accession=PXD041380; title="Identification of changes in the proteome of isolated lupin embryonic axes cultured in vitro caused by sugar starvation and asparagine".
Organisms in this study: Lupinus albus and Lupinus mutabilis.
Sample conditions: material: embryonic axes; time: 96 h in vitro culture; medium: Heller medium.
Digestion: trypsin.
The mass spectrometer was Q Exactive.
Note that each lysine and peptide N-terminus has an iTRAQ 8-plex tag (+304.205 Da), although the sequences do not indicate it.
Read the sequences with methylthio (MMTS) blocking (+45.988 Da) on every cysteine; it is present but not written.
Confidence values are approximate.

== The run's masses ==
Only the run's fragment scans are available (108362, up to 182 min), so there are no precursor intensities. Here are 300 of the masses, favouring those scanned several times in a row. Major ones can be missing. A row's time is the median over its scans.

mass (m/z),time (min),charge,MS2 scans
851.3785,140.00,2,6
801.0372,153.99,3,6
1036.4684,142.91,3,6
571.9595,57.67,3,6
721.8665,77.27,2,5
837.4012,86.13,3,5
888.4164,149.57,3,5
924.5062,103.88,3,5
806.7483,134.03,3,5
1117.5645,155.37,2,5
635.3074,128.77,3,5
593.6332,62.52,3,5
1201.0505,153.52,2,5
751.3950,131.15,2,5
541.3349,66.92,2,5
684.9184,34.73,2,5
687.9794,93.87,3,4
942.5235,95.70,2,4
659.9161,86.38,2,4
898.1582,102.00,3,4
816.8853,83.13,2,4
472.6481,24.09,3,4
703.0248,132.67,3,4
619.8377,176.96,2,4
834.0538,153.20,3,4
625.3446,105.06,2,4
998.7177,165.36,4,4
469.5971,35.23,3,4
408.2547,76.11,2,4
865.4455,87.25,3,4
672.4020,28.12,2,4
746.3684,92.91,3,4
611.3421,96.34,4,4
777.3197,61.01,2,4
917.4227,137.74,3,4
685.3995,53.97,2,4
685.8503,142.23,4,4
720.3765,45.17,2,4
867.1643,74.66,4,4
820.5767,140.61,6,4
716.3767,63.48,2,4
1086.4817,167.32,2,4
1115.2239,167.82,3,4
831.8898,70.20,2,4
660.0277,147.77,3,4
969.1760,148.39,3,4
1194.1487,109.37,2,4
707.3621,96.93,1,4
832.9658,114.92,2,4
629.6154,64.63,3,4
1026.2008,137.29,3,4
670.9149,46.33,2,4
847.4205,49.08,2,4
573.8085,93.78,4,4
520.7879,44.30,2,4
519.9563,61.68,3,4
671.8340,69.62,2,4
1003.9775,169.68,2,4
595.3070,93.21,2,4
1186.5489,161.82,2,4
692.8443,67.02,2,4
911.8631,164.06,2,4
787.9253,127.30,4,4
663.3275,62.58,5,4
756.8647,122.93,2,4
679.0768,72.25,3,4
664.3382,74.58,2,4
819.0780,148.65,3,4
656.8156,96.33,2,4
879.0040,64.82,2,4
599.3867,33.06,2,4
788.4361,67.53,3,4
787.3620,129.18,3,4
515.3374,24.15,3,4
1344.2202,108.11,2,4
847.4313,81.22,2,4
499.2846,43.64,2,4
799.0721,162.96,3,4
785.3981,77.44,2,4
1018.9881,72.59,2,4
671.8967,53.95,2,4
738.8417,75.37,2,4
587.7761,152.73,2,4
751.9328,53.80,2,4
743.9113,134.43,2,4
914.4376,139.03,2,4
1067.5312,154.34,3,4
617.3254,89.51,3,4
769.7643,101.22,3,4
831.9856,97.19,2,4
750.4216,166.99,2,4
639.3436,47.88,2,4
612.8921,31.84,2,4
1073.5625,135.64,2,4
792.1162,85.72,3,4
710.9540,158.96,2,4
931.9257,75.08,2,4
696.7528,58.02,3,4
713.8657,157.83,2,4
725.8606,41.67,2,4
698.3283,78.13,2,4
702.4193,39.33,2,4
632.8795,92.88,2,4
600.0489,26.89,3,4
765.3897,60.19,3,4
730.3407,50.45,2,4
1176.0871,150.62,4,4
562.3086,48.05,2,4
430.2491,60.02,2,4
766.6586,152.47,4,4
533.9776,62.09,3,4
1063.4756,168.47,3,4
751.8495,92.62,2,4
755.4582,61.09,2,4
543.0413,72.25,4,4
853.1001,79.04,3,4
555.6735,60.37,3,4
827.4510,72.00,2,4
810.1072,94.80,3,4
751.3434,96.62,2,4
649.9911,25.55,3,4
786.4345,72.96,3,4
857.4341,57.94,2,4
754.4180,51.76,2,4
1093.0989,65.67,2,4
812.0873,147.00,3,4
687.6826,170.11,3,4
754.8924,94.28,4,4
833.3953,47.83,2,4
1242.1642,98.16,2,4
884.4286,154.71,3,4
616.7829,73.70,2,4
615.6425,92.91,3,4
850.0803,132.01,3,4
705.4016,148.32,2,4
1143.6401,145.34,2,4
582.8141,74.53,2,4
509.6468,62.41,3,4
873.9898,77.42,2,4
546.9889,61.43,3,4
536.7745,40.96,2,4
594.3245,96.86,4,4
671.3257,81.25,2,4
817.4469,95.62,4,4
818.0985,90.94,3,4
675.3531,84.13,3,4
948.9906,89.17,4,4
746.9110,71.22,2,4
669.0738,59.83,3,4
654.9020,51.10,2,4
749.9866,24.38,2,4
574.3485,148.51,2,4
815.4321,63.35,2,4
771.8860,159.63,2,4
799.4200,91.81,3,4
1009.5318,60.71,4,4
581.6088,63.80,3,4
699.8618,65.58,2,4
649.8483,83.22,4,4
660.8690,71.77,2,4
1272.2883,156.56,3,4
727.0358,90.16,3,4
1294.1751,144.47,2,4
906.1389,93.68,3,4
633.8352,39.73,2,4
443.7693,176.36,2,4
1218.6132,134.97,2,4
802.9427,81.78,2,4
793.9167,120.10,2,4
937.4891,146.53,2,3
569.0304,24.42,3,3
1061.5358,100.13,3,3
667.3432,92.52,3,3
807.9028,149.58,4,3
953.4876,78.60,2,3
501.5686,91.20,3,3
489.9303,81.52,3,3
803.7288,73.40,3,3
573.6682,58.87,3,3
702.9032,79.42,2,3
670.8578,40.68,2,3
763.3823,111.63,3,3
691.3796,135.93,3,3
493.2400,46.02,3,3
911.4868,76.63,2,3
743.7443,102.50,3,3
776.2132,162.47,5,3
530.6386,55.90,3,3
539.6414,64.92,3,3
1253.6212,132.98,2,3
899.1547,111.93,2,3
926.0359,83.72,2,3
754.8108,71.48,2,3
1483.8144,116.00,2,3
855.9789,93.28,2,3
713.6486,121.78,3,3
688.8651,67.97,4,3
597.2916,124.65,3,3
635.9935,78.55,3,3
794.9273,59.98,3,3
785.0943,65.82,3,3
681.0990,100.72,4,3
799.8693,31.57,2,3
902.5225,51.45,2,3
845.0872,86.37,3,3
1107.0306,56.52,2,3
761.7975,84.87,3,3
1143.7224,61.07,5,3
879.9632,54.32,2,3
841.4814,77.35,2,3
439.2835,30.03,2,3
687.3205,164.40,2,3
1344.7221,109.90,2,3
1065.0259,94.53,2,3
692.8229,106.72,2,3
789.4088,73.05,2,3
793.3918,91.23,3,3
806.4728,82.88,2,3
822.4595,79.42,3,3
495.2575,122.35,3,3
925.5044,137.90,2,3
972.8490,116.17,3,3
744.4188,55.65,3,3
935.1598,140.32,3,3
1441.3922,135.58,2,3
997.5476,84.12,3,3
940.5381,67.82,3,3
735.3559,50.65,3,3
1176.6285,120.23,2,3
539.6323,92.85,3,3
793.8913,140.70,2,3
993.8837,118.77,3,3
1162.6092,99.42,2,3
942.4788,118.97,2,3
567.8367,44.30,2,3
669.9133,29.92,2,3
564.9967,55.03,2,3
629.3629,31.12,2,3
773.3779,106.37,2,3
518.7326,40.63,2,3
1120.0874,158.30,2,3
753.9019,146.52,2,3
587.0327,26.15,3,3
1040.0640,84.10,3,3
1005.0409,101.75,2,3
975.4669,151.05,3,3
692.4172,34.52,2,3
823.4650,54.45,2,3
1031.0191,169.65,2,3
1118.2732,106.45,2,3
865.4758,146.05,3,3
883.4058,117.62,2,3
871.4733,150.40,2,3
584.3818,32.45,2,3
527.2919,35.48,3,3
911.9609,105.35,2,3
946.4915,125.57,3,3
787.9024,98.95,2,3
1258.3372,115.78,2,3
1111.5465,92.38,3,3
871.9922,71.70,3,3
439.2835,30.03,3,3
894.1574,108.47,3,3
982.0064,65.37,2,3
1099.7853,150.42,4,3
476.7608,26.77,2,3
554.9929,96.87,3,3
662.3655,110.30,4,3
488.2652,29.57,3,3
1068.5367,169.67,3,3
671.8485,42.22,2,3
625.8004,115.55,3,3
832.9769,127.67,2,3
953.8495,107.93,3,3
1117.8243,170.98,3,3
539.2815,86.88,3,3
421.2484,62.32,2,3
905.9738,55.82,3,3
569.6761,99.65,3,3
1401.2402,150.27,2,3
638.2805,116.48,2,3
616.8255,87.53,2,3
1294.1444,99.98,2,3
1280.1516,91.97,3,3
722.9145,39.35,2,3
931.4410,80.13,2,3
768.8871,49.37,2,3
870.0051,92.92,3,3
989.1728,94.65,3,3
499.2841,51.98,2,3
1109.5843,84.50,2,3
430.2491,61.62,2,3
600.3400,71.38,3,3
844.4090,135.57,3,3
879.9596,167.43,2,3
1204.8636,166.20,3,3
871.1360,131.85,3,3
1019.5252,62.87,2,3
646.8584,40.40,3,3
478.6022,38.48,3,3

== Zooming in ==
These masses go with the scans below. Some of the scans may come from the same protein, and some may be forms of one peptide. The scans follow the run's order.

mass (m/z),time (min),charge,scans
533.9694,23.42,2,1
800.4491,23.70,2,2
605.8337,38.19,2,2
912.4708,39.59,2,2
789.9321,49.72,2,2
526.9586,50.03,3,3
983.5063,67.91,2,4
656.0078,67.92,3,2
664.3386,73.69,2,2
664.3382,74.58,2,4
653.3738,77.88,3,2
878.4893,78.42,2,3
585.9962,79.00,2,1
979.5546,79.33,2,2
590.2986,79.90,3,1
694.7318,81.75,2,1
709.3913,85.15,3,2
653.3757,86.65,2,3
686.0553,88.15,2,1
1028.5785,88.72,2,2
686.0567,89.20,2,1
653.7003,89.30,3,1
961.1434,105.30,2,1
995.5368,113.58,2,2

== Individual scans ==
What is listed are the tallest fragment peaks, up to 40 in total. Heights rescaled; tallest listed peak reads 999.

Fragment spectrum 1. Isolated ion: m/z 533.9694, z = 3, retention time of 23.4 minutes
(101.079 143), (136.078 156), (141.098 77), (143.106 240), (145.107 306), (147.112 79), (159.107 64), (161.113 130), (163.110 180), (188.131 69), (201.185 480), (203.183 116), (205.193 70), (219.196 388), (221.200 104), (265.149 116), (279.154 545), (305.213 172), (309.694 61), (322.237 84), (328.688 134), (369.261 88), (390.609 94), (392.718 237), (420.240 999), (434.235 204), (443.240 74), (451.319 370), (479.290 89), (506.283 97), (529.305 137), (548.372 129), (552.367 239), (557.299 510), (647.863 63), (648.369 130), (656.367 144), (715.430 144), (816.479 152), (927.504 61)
Possible sequences:
1) DHVQTYTK 99%
From: Lon protease homolog, mitochondrial (Lalb_Chr02g0147821, A0A6A5MVQ2, Lupinus albus)
Assignments: immonium Y at 136.078; b2^2 at 279.154; cleaved tag at 305.213; b3^2 at 328.688; b4^2 at 392.718; b1 at 420.240; b5-H2O^2 at 434.235; b5^2 at 443.240; y1 at 451.319; a2 at 529.305; y2 at 552.367; b2 at 557.299; b3 at 656.367; y3 at 715.430; y4 at 816.479; y5-NH3 at 927.504

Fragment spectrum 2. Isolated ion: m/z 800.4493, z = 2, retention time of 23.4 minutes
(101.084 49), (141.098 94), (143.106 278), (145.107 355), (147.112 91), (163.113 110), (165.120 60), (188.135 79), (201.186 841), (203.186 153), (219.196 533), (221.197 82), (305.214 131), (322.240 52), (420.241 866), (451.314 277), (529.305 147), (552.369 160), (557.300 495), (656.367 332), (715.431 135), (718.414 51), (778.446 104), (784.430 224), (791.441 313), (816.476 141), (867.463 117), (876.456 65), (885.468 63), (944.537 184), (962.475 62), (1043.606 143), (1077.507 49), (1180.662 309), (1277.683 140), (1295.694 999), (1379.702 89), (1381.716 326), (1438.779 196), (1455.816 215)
The same neutral mass as scan 1, at another charge and at about the same time. The peaks in common include scan 1's b1, b2, b3, y1, y2, y3 and y4.
Possible sequences:
1) DHVQTYTK 99%
From: Lon protease homolog, mitochondrial (Lalb_Chr02g0147821, A0A6A5MVQ2, Lupinus albus)
Assignments: cleaved tag at 305.214; b1 at 420.241; y1 at 451.314; a2 at 529.305; y2 at 552.369; b2 at 557.300; b3 at 656.367; y3 at 715.431; b4 at 784.430; p-H2O^2 at 791.441; y4 at 816.476; b5-H2O at 867.463; b5 at 885.468; y5 at 944.537; y6 at 1043.606; y7 at 1180.662

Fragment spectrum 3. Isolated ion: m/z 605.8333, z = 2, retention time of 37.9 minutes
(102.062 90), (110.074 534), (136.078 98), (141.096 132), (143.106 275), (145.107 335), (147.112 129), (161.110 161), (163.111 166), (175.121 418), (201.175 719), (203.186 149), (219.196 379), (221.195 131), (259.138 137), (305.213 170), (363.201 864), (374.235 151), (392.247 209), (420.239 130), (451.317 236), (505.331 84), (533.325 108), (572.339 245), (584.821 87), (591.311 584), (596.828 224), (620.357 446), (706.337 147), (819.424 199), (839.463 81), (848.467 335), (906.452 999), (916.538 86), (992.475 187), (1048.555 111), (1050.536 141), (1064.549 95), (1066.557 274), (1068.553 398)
Possible sequences:
1) SIDLDSTR 99%
From: Uncharacterized protein (LLUT_LOCUS12617, A0AAV1WR37, Lupinus luteus)
Assignments: y1 at 175.121; y2-NH3 at 259.138; cleaved tag at 305.213; y3 at 363.201; b1 at 392.247; b2 at 505.331; y5 at 591.311; p-H2O^2 at 596.828; b3 at 620.357; y6 at 706.337; y7 at 819.424; b5 at 848.467

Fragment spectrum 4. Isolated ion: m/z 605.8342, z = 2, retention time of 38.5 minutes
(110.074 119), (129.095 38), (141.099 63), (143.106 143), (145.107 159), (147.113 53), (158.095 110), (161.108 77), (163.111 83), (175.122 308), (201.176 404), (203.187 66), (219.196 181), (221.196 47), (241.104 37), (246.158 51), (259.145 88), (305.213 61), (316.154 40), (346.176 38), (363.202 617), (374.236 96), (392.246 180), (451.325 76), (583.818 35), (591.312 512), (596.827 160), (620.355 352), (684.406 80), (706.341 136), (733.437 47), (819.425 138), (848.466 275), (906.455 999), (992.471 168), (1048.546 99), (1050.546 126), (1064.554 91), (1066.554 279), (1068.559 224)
Same precursor as scan 3. The peaks in common include scan 3's b1, b3, b5, y1, y3, y5, y6 and y7.
Possible sequences:
1) SIDLDSTR 99%
From: Uncharacterized protein (LLUT_LOCUS12617, A0AAV1WR37, Lupinus luteus)
Assignments: y1-NH3 at 158.095; y1 at 175.122; y2-NH3 at 259.145; cleaved tag at 305.213; internal-LDS at 316.154; y3-NH3 at 346.176; y3 at 363.202; b1 at 392.246; y5 at 591.312; p-H2O^2 at 596.827; b3 at 620.355; y6 at 706.341; b4 at 733.437; y7 at 819.425; b5 at 848.466

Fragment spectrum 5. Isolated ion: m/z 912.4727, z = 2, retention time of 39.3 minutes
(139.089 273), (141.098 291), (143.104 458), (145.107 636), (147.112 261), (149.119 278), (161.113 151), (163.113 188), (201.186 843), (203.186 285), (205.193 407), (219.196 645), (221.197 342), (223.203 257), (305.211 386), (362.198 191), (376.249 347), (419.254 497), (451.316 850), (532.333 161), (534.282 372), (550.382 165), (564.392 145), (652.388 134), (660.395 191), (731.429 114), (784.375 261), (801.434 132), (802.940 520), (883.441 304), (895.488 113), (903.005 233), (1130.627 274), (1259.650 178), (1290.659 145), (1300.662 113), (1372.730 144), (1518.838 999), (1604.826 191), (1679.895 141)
Possible sequences:
1) NDSYVMSASGGK 99%
From: Putative transcription factor WD40-like family (Lalb_Chr14g0373901, A0A6A5NPR3, Lupinus albus)
Assignments: cleaved tag at 305.211; b1 at 419.254; y1 at 451.316; b2 at 534.282; y4 at 652.388; b4 at 784.375; b5 at 883.441; y10 at 1290.659

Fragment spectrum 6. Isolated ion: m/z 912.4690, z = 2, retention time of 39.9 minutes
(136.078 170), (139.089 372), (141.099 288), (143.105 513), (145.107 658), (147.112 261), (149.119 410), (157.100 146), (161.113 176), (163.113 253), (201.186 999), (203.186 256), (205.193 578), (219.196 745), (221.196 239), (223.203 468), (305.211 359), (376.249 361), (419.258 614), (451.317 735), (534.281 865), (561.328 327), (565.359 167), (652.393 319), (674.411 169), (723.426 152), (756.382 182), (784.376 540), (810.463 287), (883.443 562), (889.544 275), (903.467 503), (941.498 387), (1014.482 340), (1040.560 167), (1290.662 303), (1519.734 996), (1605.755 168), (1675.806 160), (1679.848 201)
Same precursor as scan 5. Recurring here: scan 5's b1, b2, b4, b5, y1, y4 and y10.
Possible sequences:
1) NDSYVMSASGGK 90%
From: Putative transcription factor WD40-like family (Lalb_Chr14g0373901, A0A6A5NPR3, Lupinus albus)
Assignments: immonium Y at 136.078; cleaved tag at 305.211; b1 at 419.258; y1 at 451.317; b2 at 534.281; y3 at 565.359; y4 at 652.393; y5 at 723.426; a4 at 756.382; b4 at 784.376; y6 at 810.463; b5 at 883.443; p-H2O^2 at 903.467; y7 at 941.498; b6 at 1014.482; y8 at 1040.560; y10 at 1290.662

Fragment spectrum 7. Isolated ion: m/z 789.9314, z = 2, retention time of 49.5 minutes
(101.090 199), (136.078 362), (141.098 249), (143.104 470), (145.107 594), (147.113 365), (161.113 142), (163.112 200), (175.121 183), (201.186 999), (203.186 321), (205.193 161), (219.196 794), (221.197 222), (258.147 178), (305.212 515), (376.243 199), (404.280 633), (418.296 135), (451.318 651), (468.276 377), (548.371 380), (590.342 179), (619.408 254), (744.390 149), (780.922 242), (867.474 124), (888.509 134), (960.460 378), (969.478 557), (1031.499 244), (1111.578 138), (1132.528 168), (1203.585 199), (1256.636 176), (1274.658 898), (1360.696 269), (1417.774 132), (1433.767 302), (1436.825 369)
Possible sequences:
1) YFETDAPK 99%
From: coproporphyrinogen oxidase (Lalb_Chr04g0247041, A0A6A4QJL0, Lupinus albus)
Assignments: cleaved tag at 305.212; y1 at 451.318; b1 at 468.276; y2 at 548.371; y3 at 619.408; b3 at 744.390; p-H2O^2 at 780.922; b5 at 960.460; b6 at 1031.499

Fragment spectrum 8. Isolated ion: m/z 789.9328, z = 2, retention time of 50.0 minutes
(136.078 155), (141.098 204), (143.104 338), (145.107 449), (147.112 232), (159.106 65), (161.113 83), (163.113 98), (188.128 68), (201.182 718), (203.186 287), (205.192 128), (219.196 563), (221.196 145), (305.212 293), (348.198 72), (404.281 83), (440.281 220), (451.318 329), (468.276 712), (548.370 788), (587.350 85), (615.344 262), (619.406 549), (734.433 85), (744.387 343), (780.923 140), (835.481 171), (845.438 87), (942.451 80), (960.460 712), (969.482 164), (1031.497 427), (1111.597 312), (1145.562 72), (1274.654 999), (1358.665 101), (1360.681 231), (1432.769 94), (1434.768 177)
The same precursor as scan 7. The peaks in common include scan 7's b1, b3, b5, b6, y1, y2 and y3.
Possible sequences:
1) YFETDAPK 99%
From: coproporphyrinogen oxidase (Lalb_Chr04g0247041, A0A6A4QJL0, Lupinus albus)
Assignments: cleaved tag at 305.212; a1 at 440.281; y1 at 451.318; b1 at 468.276; y2 at 548.370; a2 at 587.350; b2 at 615.344; y3 at 619.406; y4 at 734.433; b3 at 744.387; p-H2O^2 at 780.923; y5 at 835.481; b4 at 845.438; b5-H2O at 942.451; b5 at 960.460; b6 at 1031.497; y7 at 1111.597

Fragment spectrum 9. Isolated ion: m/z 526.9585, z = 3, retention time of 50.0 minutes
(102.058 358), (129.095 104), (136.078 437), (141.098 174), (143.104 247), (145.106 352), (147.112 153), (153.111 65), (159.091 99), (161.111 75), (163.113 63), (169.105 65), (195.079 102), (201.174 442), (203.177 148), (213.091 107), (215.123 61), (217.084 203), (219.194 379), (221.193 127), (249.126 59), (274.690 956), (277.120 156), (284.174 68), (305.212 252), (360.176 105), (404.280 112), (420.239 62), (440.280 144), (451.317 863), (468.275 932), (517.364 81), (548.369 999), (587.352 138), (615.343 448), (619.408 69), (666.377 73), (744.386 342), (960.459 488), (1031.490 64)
The same neutral mass as scan 8, at another charge and at about the same time. The peaks in common include scan 8's b1, b2, b3, b5, b6, y1, y2 and y3.
Possible sequences:
1) YFETDAPK 99%
From: coproporphyrinogen oxidase (Lalb_Chr04g0247041, A0A6A4QJL0, Lupinus albus)
Assignments: y2^2 at 274.690; internal-FE at 277.120; cleaved tag at 305.212; a1 at 440.280; y1 at 451.317; b1 at 468.275; y2 at 548.369; a2 at 587.352; b2 at 615.343; y3 at 619.408; b3 at 744.386; b5 at 960.459; b6 at 1031.490

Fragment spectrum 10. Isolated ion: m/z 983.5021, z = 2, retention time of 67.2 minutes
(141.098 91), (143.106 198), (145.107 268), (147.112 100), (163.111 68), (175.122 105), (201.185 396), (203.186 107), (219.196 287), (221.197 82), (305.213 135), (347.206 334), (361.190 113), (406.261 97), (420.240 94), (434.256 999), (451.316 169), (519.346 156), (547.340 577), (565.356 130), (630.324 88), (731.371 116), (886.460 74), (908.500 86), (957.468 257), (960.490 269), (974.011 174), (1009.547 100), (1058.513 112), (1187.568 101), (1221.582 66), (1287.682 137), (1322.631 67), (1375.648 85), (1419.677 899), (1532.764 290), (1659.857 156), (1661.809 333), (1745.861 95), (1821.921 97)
Possible sequences:
1) ELPTYTPETPADATR 99%
From: transketolase (LLUT_LOCUS5707, A0AAV1W718, Lupinus luteus)
Assignments: y1 at 175.122; cleaved tag at 305.213; y3 at 347.206; a1 at 406.261; b1 at 434.256; a2 at 519.346; b2 at 547.340; y6 at 630.324; y7 at 731.371; b5 at 908.500; y9 at 957.468; b6 at 1009.547; y10 at 1058.513; y11 at 1221.582; y12 at 1322.631; y13 at 1419.677; y14 at 1532.764

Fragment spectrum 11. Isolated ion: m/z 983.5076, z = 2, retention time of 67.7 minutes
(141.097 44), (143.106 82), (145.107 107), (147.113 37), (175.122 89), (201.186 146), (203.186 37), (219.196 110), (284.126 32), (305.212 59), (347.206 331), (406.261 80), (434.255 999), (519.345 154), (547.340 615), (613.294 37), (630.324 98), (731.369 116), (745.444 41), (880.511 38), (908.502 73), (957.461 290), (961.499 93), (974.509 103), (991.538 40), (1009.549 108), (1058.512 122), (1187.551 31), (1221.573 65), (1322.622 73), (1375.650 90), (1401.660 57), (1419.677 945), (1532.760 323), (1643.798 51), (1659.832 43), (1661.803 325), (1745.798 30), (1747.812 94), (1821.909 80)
Same precursor as scan 10. The peaks in common include that scan's y6, y7, y9, y10, y11, y12, y13 and y14.
Possible sequences:
1) ELPTYTPETPADATR 99%
From: transketolase (LLUT_LOCUS5707, A0AAV1W718, Lupinus luteus)
Assignments: y1 at 175.122; internal-PAD at 284.126; cleaved tag at 305.212; y3 at 347.206; a1 at 406.261; b1 at 434.255; a2 at 519.345; b2 at 547.340; y6-NH3 at 613.294; y6 at 630.324; y7 at 731.369; b4 at 745.444; a5 at 880.511; b5 at 908.502; y9 at 957.461; p-H2O^2 at 974.509; b6-H2O at 991.538; b6 at 1009.549; y10 at 1058.512; y11 at 1221.573; y12 at 1322.622; y13-H2O at 1401.660; y13 at 1419.677; y14 at 1532.760

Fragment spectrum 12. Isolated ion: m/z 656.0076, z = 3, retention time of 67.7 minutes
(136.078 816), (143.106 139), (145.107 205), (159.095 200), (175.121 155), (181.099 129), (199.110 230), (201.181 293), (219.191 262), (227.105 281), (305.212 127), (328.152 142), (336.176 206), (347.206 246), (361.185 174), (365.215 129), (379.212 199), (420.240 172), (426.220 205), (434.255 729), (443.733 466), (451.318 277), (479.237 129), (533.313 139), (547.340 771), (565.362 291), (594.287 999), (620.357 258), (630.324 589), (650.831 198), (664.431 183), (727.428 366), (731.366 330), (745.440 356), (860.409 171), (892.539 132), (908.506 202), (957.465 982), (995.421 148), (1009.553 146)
Same neutral mass as scan 11, in a different charge state and at about the same time. Shared peaks include that scan's b4, b5, b6, y1, y3, y6, y7 and y9.
Possible sequences:
1) ELPTYTPETPADATR 99%
From: transketolase (LLUT_LOCUS5707, A0AAV1W718, Lupinus luteus)
Assignments: immonium Y at 136.078; y1 at 175.121; internal-PT-H2O at 181.099; internal-PT at 199.110; internal-PE at 227.105; cleaved tag at 305.212; internal-TPE at 328.152; y3 at 347.206; b1 at 434.255; y9^2 at 479.237; b2 at 547.340; y6 at 630.324; b4-H2O at 727.428; y7 at 731.366; b4 at 745.440; y8 at 860.409; b5 at 908.506; y9 at 957.465; b6 at 1009.553

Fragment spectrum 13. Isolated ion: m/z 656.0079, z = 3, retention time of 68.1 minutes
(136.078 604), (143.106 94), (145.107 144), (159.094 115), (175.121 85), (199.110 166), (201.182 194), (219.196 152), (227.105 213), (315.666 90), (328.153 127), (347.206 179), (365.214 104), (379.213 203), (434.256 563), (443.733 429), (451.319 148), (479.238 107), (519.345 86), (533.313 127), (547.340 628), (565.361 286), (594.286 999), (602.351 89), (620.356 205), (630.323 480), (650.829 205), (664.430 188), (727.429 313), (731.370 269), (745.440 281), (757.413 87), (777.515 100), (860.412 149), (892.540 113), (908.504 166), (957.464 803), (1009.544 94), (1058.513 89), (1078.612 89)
The same precursor as scan 12 and at about the same time. Recurring here: scan 12's b6, y1, y3, y6, y7, y8, y9 and y9^2.
Possible sequences:
1) ELPTYTPETPADATR 99%
From: transketolase (LLUT_LOCUS5707, A0AAV1W718, Lupinus luteus)
Assignments: immonium Y at 136.078; y1 at 175.121; internal-PT at 199.110; internal-PE at 227.105; y6^2 at 315.666; internal-TPE at 328.153; y3 at 347.206; b1 at 434.256; y9^2 at 479.238; a2 at 519.345; b2 at 547.340; y6 at 630.323; b4-H2O at 727.429; y7 at 731.370; b4 at 745.440; y8 at 860.412; b5 at 908.504; y9 at 957.464; b6 at 1009.544; y10 at 1058.513
Apparently also in the isolation window: EVSHEWDLVNK/3 at m/z 655.36, with y1 at 451.319; y2 at 565.361; b3 at 620.356; y3 at 664.430; b4 at 757.413; y4 at 777.515; y5 at 892.540

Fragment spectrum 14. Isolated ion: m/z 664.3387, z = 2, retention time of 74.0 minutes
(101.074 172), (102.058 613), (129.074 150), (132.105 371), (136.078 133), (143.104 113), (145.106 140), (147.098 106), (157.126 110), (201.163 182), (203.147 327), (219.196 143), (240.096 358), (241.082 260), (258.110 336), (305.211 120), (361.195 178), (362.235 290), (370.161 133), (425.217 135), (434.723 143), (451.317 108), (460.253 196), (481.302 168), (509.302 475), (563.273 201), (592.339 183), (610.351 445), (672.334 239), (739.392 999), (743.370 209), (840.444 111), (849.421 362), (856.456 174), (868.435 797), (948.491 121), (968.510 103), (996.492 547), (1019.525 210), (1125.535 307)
Possible sequences:
1) GFTEEQEAL 99%
From: Globin domain-containing protein (LLUT_LOCUS30272, A0AAV1Y5E2, Lupinus luteus)
Assignments: internal-EQ-H2O at 240.096; internal-EQ at 258.110; cleaved tag at 305.211; b1 at 362.235; a2 at 481.302; b2 at 509.302; b3-H2O at 592.339; b3 at 610.351; b4 at 739.392; a5 at 840.444; b5 at 868.435; b6 at 996.492; b7 at 1125.535

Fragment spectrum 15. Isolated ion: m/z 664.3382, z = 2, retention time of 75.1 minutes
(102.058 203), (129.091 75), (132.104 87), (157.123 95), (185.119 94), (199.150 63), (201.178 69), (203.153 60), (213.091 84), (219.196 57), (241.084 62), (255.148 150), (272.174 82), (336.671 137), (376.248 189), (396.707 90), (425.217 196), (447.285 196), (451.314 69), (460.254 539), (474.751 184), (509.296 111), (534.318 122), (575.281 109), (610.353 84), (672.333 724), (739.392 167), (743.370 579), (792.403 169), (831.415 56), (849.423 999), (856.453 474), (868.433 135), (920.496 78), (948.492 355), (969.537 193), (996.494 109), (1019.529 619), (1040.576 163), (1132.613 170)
The same precursor as scan 14. Recurring here: scan 14's b2, b3, b4, b5 and b6.
Possible sequences:
1) GFTEEQEAL 80%
From: Globin domain-containing protein (LLUT_LOCUS30272, A0AAV1Y5E2, Lupinus luteus), if the peptide is right
Assignments: y1 at 132.104; b2 at 509.296; b3 at 610.353; b4 at 739.392; b5 at 868.433; b6 at 996.494

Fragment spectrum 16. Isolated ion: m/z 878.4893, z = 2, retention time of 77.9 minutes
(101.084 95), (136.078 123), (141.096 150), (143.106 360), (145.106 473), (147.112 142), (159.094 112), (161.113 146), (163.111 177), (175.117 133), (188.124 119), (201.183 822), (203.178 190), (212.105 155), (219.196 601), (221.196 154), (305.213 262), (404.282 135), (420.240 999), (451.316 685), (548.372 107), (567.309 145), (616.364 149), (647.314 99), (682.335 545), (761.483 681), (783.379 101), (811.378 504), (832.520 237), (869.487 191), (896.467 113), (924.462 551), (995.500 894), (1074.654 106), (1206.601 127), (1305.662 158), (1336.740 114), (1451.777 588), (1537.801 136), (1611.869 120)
Possible sequences:
1) DFDELAPNVK 99%
From: Lon protease homolog, mitochondrial (Lalb_Chr02g0147821, A0A6A5MVQ2, Lupinus albus)
Assignments: internal-PN at 212.105; cleaved tag at 305.213; b1 at 420.240; y1 at 451.316; b2 at 567.309; b3 at 682.335; y4 at 761.483; a4 at 783.379; b4 at 811.378; y5 at 832.520; p-H2O^2 at 869.487; a5 at 896.467; b5 at 924.462; b6 at 995.500; y7 at 1074.654; b8 at 1206.601; b9 at 1305.662; y9 at 1336.740

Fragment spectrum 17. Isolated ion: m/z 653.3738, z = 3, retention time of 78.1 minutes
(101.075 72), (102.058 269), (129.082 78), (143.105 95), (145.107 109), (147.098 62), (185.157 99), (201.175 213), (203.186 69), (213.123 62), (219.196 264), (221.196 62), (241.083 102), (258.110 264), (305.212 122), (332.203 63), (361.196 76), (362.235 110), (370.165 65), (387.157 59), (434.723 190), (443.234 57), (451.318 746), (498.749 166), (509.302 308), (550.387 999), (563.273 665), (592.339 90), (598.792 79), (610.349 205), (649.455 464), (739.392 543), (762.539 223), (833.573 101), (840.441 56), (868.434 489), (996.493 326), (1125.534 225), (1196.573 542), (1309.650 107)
Compared with scan 14, the neutral mass is about 630.44 Da heavier. The peaks in common include scan 14's b1, b2, b3, b4, b5, b6 and b7.
Possible sequences:
1) GFTEEQEALVVK 99%
From: Globin domain-containing protein (LLUT_LOCUS30272, A0AAV1Y5E2, Lupinus luteus)
Assignments: internal-EQ at 258.110; cleaved tag at 305.212; b1 at 362.235; y1 at 451.318; b2 at 509.302; y2 at 550.387; b3-H2O at 592.339; b3 at 610.349; y3 at 649.455; b4 at 739.392; y4 at 762.539; y5 at 833.573; a5 at 840.441; b5 at 868.434; b6 at 996.493; b7 at 1125.534; b8 at 1196.573; b9 at 1309.650

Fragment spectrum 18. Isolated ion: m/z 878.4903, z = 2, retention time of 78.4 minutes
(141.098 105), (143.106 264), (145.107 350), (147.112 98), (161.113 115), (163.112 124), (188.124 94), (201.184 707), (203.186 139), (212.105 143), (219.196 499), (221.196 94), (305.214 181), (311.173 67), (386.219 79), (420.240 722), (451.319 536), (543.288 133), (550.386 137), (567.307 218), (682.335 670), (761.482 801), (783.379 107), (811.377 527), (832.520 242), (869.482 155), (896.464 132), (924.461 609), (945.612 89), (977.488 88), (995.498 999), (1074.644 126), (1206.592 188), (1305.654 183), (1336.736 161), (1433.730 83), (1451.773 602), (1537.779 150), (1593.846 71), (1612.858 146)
The same precursor as scan 16. Recurring here: that scan's b6, b8, b9, y1, y4, y5, y7 and y9.
Possible sequences:
1) DFDELAPNVK 99%
From: Lon protease homolog, mitochondrial (Lalb_Chr02g0147821, A0A6A5MVQ2, Lupinus albus)
Assignments: internal-PN at 212.105; cleaved tag at 305.214; internal-PNV at 311.173; b1 at 420.240; y1 at 451.319; y2 at 550.386; b2 at 567.307; b3 at 682.335; y4 at 761.482; a4 at 783.379; b4 at 811.377; y5 at 832.520; p-H2O^2 at 869.482; a5 at 896.464; b5 at 924.461; b6-H2O at 977.488; b6 at 995.498; y7 at 1074.644; b8 at 1206.592; b9 at 1305.654; y9 at 1336.736

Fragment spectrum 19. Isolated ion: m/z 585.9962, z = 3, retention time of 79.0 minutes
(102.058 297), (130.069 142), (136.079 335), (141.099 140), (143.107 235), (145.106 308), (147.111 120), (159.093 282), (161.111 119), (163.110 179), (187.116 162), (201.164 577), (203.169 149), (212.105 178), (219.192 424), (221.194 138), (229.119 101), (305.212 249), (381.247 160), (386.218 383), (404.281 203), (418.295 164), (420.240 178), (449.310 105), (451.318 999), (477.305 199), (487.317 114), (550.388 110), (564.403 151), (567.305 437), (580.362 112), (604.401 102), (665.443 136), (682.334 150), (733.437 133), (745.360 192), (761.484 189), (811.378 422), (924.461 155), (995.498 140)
Same neutral mass as scan 18, in a different charge state. The peaks in common include scan 18's b2, b3, b4, b5, b6, y1, y2 and y4.
Possible sequences:
1) DFDELAPNVK 99%
From: Lon protease homolog, mitochondrial (Lalb_Chr02g0147821, A0A6A5MVQ2, Lupinus albus)
Assignments: cleaved tag at 305.212; y4^2 at 381.247; b1 at 420.240; y1 at 451.318; y2 at 550.388; b2 at 567.305; b3 at 682.334; y4 at 761.484; b4 at 811.378; b5 at 924.461; b6 at 995.498

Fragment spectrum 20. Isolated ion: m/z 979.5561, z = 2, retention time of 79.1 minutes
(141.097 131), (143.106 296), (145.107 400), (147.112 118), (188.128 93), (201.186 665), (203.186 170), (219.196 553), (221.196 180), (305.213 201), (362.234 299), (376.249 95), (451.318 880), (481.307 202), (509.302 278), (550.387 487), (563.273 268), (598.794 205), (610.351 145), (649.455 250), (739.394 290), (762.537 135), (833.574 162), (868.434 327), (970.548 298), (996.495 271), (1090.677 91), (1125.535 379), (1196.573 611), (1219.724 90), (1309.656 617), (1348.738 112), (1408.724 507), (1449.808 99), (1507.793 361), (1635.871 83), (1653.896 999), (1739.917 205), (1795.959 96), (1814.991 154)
The same neutral mass as scan 17, at another charge. Recurring here: scan 17's b7, b8, b9, y1, y2, y3, y4 and y5.
Possible sequences:
1) GFTEEQEALVVK 99%
From: Globin domain-containing protein (LLUT_LOCUS30272, A0AAV1Y5E2, Lupinus luteus)
Assignments: cleaved tag at 305.213; b1 at 362.234; y1 at 451.318; a2 at 481.307; b2 at 509.302; y2 at 550.387; b3 at 610.351; y3 at 649.455; b4 at 739.394; y4 at 762.537; y5 at 833.574; b5 at 868.434; p-H2O^2 at 970.548; b6 at 996.495; y7 at 1090.677; b7 at 1125.535; b8 at 1196.573; y8 at 1219.724; b9 at 1309.656; b10 at 1408.724; y10 at 1449.808; b11 at 1507.793

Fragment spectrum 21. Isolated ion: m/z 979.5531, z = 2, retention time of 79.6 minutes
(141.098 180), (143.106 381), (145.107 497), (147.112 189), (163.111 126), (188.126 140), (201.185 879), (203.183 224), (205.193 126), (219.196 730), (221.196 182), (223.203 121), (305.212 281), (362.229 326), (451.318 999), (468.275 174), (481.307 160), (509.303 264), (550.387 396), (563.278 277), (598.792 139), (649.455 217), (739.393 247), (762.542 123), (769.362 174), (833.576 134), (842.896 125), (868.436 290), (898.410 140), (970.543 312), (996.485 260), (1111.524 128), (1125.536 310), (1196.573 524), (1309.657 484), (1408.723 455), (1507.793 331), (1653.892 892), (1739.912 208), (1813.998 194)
The same precursor as scan 20. The peaks in common include scan 20's b9, b10, b11, y1, y2, y3, y4 and y5.
Possible sequences:
1) GFTEEQEALVVK 99%
From: Globin domain-containing protein (LLUT_LOCUS30272, A0AAV1Y5E2, Lupinus luteus)
Assignments: cleaved tag at 305.212; y1 at 451.318; a2 at 481.307; b2 at 509.303; y2 at 550.387; y3 at 649.455; b4 at 739.393; y4 at 762.542; y5 at 833.576; b5 at 868.436; p-H2O^2 at 970.543; b6 at 996.485; b7 at 1125.536; b8 at 1196.573; b9 at 1309.657; b10 at 1408.723; b11 at 1507.793

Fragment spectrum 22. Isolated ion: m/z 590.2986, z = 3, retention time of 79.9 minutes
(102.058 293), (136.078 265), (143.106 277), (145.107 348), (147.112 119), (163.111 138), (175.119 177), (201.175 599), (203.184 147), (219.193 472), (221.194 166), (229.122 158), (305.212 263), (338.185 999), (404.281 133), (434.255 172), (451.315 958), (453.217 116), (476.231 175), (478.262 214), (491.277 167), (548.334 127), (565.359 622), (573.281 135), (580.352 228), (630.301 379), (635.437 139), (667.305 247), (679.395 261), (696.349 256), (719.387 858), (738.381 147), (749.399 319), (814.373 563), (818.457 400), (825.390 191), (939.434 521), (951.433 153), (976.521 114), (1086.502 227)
Possible sequences:
1) EGLDVHFVDDYR 99%
From: Lon protease homolog, mitochondrial (Lalb_Chr02g0147821, A0A6A5MVQ2, Lupinus albus)
Assignments: immonium Y at 136.078; y1 at 175.119; cleaved tag at 305.212; y2 at 338.185; b1 at 434.255; b6^2 at 478.262; b2 at 491.277; y5 at 667.305; b4 at 719.387; y6 at 814.373; b5 at 818.457; y7 at 951.433

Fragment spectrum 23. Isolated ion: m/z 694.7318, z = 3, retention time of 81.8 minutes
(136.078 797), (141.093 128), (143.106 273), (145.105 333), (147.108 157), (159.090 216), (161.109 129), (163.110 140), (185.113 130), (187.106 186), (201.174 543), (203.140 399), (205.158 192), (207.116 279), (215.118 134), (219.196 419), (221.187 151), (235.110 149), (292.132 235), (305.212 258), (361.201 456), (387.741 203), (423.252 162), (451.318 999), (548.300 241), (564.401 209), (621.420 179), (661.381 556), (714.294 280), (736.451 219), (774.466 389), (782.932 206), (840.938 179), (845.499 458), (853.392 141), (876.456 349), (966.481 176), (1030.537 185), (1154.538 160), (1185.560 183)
Possible sequences:
1) DGALLAVSANEN[Deamidated]GIK picked at isotope +1 90%
From: Putative transcription factor WD40-like family (Lalb_Chr14g0373901, A0A6A5NPR3, Lupinus albus)
Assignments: cleaved tag at 305.212; y1 at 451.318; b3 at 548.300; y2 at 564.401; y3 at 621.420; b4 at 661.381; y4 at 736.451; b5 at 774.466; b6 at 845.499

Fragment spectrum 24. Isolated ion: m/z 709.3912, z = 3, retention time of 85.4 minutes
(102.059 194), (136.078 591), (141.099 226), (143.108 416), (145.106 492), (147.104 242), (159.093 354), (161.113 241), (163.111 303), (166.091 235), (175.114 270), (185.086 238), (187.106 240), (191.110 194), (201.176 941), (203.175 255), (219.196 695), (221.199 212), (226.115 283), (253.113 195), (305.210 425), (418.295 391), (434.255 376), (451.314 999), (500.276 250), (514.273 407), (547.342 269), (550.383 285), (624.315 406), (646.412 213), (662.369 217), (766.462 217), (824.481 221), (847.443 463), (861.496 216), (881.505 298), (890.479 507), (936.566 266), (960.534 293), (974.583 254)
Possible sequences:
1) ILDEDHYGLTDVK 99%
From: Lon protease homolog, mitochondrial (Lalb_Chr02g0147821, A0A6A5MVQ2, Lupinus albus)
Assignments: immonium Y at 136.078; cleaved tag at 305.210; b1 at 418.295; y1 at 451.314; b6^2 at 514.273; y2 at 550.383; b8^2 at 624.315; b3 at 646.412; y4 at 766.462; b5 at 890.479; y6 at 936.566

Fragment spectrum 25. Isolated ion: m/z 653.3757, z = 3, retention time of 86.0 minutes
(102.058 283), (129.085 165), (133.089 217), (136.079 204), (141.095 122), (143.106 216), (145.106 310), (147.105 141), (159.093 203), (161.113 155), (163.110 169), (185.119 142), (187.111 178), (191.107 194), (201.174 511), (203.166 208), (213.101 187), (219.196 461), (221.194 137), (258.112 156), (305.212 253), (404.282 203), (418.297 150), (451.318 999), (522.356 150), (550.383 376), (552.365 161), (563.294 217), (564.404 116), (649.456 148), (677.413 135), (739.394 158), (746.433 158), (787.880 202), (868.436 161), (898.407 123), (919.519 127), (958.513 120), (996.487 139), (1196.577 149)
Same precursor as scan 17, but 8 min later. Recurring here: that scan's b4, b5, b6, b8, y1, y2 and y3.
Possible sequences:
1) GFTEEQEALVVK 99%
From: Globin domain-containing protein (LLUT_LOCUS30272, A0AAV1Y5E2, Lupinus luteus)
Assignments: cleaved tag at 305.212; y1 at 451.318; y2 at 550.383; y3 at 649.456; b4 at 739.394; b5 at 868.436; b6 at 996.487; b8 at 1196.577

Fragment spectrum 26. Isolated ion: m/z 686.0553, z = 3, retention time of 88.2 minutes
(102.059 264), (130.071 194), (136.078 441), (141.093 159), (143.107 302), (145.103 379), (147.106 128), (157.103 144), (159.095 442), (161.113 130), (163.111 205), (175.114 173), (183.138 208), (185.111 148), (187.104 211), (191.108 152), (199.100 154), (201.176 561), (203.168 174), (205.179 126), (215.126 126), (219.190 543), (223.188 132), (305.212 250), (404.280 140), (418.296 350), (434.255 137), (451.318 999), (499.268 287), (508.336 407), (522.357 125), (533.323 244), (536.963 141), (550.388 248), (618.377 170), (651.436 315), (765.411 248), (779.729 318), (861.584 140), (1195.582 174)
Possible sequences:
1) IAEM[Oxidation]VSEDPLTVK 99%
From: Lon protease homolog, mitochondrial (Lalb_Chr02g0147821, A0A6A5MVQ2, Lupinus albus)
Assignments: cleaved tag at 305.212; b1 at 418.296; y1 at 451.318; y2 at 550.388; b3 at 618.377; y3 at 651.436; b4 at 765.411; b8 at 1195.582

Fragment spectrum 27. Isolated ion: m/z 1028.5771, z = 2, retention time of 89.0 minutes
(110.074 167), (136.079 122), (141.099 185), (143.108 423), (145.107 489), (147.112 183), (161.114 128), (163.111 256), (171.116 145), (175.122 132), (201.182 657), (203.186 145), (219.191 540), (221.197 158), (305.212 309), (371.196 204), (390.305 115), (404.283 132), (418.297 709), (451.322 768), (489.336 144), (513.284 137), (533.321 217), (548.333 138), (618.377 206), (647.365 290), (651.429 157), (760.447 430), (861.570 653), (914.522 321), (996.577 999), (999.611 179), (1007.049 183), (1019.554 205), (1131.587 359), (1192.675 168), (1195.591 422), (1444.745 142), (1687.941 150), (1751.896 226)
Same neutral mass as scan 26, in a different charge state. Recurring here: that scan's b1, b3, b8, y1 and y3.
Possible sequences:
1) IAEM[Oxidation]VSEDPLTVK 99%
From: Lon protease homolog, mitochondrial (Lalb_Chr02g0147821, A0A6A5MVQ2, Lupinus albus)
Assignments: cleaved tag at 305.212; a1 at 390.305; b1 at 418.297; y1 at 451.322; b2 at 489.336; b3 at 618.377; y3 at 651.429; y5 at 861.570; p-CH4SO^2 at 996.577; p-H2O^2 at 1019.554; b8-CH4SO at 1131.587; y8 at 1192.675; b8 at 1195.591

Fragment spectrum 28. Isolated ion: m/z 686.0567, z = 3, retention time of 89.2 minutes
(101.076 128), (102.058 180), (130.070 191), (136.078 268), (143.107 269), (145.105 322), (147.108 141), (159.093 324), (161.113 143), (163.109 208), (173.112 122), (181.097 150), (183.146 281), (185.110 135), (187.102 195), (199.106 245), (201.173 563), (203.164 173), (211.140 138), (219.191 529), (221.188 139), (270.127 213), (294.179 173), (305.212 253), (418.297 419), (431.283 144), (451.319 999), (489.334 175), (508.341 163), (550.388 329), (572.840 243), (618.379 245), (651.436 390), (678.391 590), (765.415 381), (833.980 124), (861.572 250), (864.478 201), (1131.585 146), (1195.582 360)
Same precursor as scan 26. Shared peaks include that scan's b1, b3, b4, b8, y1, y2 and y3.
Possible sequences:
1) IAEM[Oxidation]VSEDPLTVK 99%
From: Lon protease homolog, mitochondrial (Lalb_Chr02g0147821, A0A6A5MVQ2, Lupinus albus)
Assignments: cleaved tag at 305.212; b1 at 418.297; y1 at 451.319; b2 at 489.334; y2 at 550.388; b3 at 618.379; y3 at 651.436; b4 at 765.415; y5 at 861.572; b5 at 864.478; b8-CH4SO at 1131.585; b8 at 1195.582

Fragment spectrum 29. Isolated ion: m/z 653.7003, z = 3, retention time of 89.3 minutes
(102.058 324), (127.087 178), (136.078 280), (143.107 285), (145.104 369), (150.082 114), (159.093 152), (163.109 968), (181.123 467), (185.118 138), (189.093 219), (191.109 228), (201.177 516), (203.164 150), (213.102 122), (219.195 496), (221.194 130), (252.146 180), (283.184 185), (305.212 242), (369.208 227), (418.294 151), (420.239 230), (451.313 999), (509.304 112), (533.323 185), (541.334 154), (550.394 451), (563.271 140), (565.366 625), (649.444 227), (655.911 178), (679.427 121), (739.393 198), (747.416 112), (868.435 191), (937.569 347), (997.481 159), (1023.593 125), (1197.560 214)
Compared with scan 25, the neutral mass is about 0.97 Da heavier. Shared peaks include scan 25's b4, b5, y1 and y2. Shifted by that mass: that scan's b6 to 997.481, b8 to 1197.560.
Possible sequences:
1) GFTEEQ[Deamidated]EALVVK 98%
From: Globin domain-containing protein (LLUT_LOCUS30272, A0AAV1Y5E2, Lupinus luteus)
Assignments: cleaved tag at 305.212; y1 at 451.313; b2 at 509.304; y2 at 550.394; b4 at 739.393; b5 at 868.435; b6 at 997.481; b8 at 1197.560

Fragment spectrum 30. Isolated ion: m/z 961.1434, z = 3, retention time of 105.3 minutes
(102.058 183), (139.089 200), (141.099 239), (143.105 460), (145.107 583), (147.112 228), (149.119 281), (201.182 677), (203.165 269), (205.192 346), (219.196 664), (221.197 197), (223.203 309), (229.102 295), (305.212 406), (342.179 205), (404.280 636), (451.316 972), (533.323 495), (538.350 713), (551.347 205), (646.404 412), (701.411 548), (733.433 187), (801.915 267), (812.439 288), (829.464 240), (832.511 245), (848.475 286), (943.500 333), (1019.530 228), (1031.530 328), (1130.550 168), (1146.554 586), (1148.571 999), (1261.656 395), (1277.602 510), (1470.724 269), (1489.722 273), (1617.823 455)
Possible sequences:
1) VELSDNGEVNNLM[Oxidation]DSDQYSK 90%
From: Glycine cleavage system H protein (LLUT_LOCUS13231, A0AAV1WRV1, Lupinus luteus)
Assignments: cleaved tag at 305.212; internal-NNL at 342.179; b1 at 404.280; y1 at 451.316; b2 at 533.323; y2 at 538.350; b3 at 646.404; y3 at 701.411; b4 at 733.433; y4-NH3 at 812.439; y4 at 829.464; b7 at 1019.530; y6 at 1031.530; b8-H2O at 1130.550; y7 at 1146.554; b8 at 1148.571

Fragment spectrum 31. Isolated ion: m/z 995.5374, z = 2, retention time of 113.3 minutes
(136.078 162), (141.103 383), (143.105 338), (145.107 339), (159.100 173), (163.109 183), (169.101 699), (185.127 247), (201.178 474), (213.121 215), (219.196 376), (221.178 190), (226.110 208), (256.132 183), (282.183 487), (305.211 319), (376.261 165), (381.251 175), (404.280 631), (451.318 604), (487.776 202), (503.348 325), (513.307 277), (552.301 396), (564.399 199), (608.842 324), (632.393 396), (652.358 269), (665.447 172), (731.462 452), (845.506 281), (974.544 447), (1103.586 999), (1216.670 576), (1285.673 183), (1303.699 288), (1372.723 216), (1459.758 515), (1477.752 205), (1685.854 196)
Possible sequences:
1) VVEVNEELSSSPALVN 99%
From: Glycine cleavage system H protein (LLUT_LOCUS13231, A0AAV1WRV1, Lupinus luteus)
Assignments: internal-AL at 185.127; cleaved tag at 305.211; internal-PALV at 381.251; b1 at 404.280; b2 at 503.348; y5 at 513.307; b3 at 632.393; b4 at 731.462; b5 at 845.506; b6 at 974.544; b7 at 1103.586; b8 at 1216.670; b9 at 1303.699; b10-H2O at 1372.723; b11-H2O at 1459.758; b11 at 1477.752

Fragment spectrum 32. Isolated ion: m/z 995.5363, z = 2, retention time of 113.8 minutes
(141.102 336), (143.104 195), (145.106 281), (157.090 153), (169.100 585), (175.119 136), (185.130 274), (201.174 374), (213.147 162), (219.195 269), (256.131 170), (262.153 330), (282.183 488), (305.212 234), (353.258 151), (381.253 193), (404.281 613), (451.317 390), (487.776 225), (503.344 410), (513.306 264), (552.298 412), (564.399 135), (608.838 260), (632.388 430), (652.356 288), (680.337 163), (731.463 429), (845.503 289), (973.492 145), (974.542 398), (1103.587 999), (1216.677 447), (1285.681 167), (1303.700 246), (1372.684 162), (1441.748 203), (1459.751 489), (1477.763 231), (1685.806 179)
Same precursor as scan 31. The peaks in common include scan 31's b4, b5, b6, b7, b8, b9, b11 and y5.
Possible sequences:
1) VVEVNEELSSSPALVN 99%
From: Glycine cleavage system H protein (LLUT_LOCUS13231, A0AAV1WRV1, Lupinus luteus)
Assignments: internal-SPA at 256.131; internal-PAL at 282.183; cleaved tag at 305.212; b1 at 404.281; b2 at 503.344; y5 at 513.306; b3 at 632.388; b4 at 731.463; b5 at 845.503; b6 at 974.542; b7 at 1103.587; b8 at 1216.677; b9-H2O at 1285.681; b9 at 1303.700; b11-H2O at 1459.751; b11 at 1477.763

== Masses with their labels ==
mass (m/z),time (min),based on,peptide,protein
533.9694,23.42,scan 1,DHVQTYTK,"Lon protease homolog, mitochondrial (A0A6A5MVQ2)"
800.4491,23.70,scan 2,DHVQTYTK,"Lon protease homolog, mitochondrial (A0A6A5MVQ2)"
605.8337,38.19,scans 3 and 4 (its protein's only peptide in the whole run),SIDLDSTR,Uncharacterized protein (A0AAV1WR37) (rests on one peptide)
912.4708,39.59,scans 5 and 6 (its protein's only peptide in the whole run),NDSYVMSASGGK,Putative transcription factor WD40-like family (A0A6A5NPR3) (rests on one peptide)
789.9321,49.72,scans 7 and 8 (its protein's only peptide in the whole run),YFETDAPK,coproporphyrinogen oxidase (A0A6A4QJL0) (rests on one peptide)
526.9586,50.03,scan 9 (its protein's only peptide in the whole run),YFETDAPK,coproporphyrinogen oxidase (A0A6A4QJL0) (rests on one peptide)
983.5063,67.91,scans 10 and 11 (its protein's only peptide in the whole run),ELPTYTPETPADATR,transketolase (A0AAV1W718) (rests on one peptide)
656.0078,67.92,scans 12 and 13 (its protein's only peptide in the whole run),ELPTYTPETPADATR,transketolase (A0AAV1W718) (rests on one peptide)
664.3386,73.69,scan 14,GFTEEQEAL,Globin domain-containing protein (A0AAV1Y5E2)
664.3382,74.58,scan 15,GFTEEQEAL (uncertain),"Globin domain-containing protein (A0AAV1Y5E2), if the peptide is right"
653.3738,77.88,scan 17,GFTEEQEALVVK,Globin domain-containing protein (A0AAV1Y5E2)
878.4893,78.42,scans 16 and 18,DFDELAPNVK,"Lon protease homolog, mitochondrial (A0A6A5MVQ2)"
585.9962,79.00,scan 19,DFDELAPNVK,"Lon protease homolog, mitochondrial (A0A6A5MVQ2)"
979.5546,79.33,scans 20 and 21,GFTEEQEALVVK,Globin domain-containing protein (A0AAV1Y5E2)
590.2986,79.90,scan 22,EGLDVHFVDDYR,"Lon protease homolog, mitochondrial (A0A6A5MVQ2)"
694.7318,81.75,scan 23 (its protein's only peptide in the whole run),DGALLAVSANEN[Deamidated]GIK picked at isotope +1,Putative transcription factor WD40-like family (A0A6A5NPR3) (rests on one peptide)
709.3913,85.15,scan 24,ILDEDHYGLTDVK,"Lon protease homolog, mitochondrial (A0A6A5MVQ2)"
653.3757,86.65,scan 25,GFTEEQEALVVK,Globin domain-containing protein (A0AAV1Y5E2)
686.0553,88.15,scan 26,IAEM[Oxidation]VSEDPLTVK,"Lon protease homolog, mitochondrial (A0A6A5MVQ2)"
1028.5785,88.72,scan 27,IAEM[Oxidation]VSEDPLTVK,"Lon protease homolog, mitochondrial (A0A6A5MVQ2)"
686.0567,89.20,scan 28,IAEM[Oxidation]VSEDPLTVK,"Lon protease homolog, mitochondrial (A0A6A5MVQ2)"
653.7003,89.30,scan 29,GFTEEQ[Deamidated]EALVVK,Globin domain-containing protein (A0AAV1Y5E2)
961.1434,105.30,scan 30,VELSDNGEVNNLM[Oxidation]DSDQYSK,Glycine cleavage system H protein (A0AAV1WRV1)
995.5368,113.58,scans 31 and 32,VVEVNEELSSSPALVN,Glycine cleavage system H protein (A0AAV1WRV1)

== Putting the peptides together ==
- Scans 1, 2, 16, 18, 19, 22, 24, 26, 27 and 28: 5 peptides of Lon protease homolog, mitochondrial (Lalb_Chr02g0147821, A0A6A5MVQ2, Lupinus albus). These scans cover residues 194-206, 245-252, 419-431 and 935-956 of its 973 residues.
- Scans 5, 6 and 23: 2 peptides of Putative transcription factor WD40-like family (Lalb_Chr14g0373901, A0A6A5NPR3, Lupinus albus). These scans cover residues 658-672 and 858-869 of its 1141 residues.
- Scans 14, 17, 20, 21, 25 and 29: 2 peptides of Globin domain-containing protein (LLUT_LOCUS30272, A0AAV1Y5E2, Lupinus luteus). These scans cover residues 8-19 of its 160 residues. Scan 15 may belong here too.
- Scans 30, 31 and 32: 2 peptides of Glycine cleavage system H protein (LLUT_LOCUS13231, A0AAV1WRV1, Lupinus luteus). These scans cover residues 100-115 and 127-146 of its 155 residues.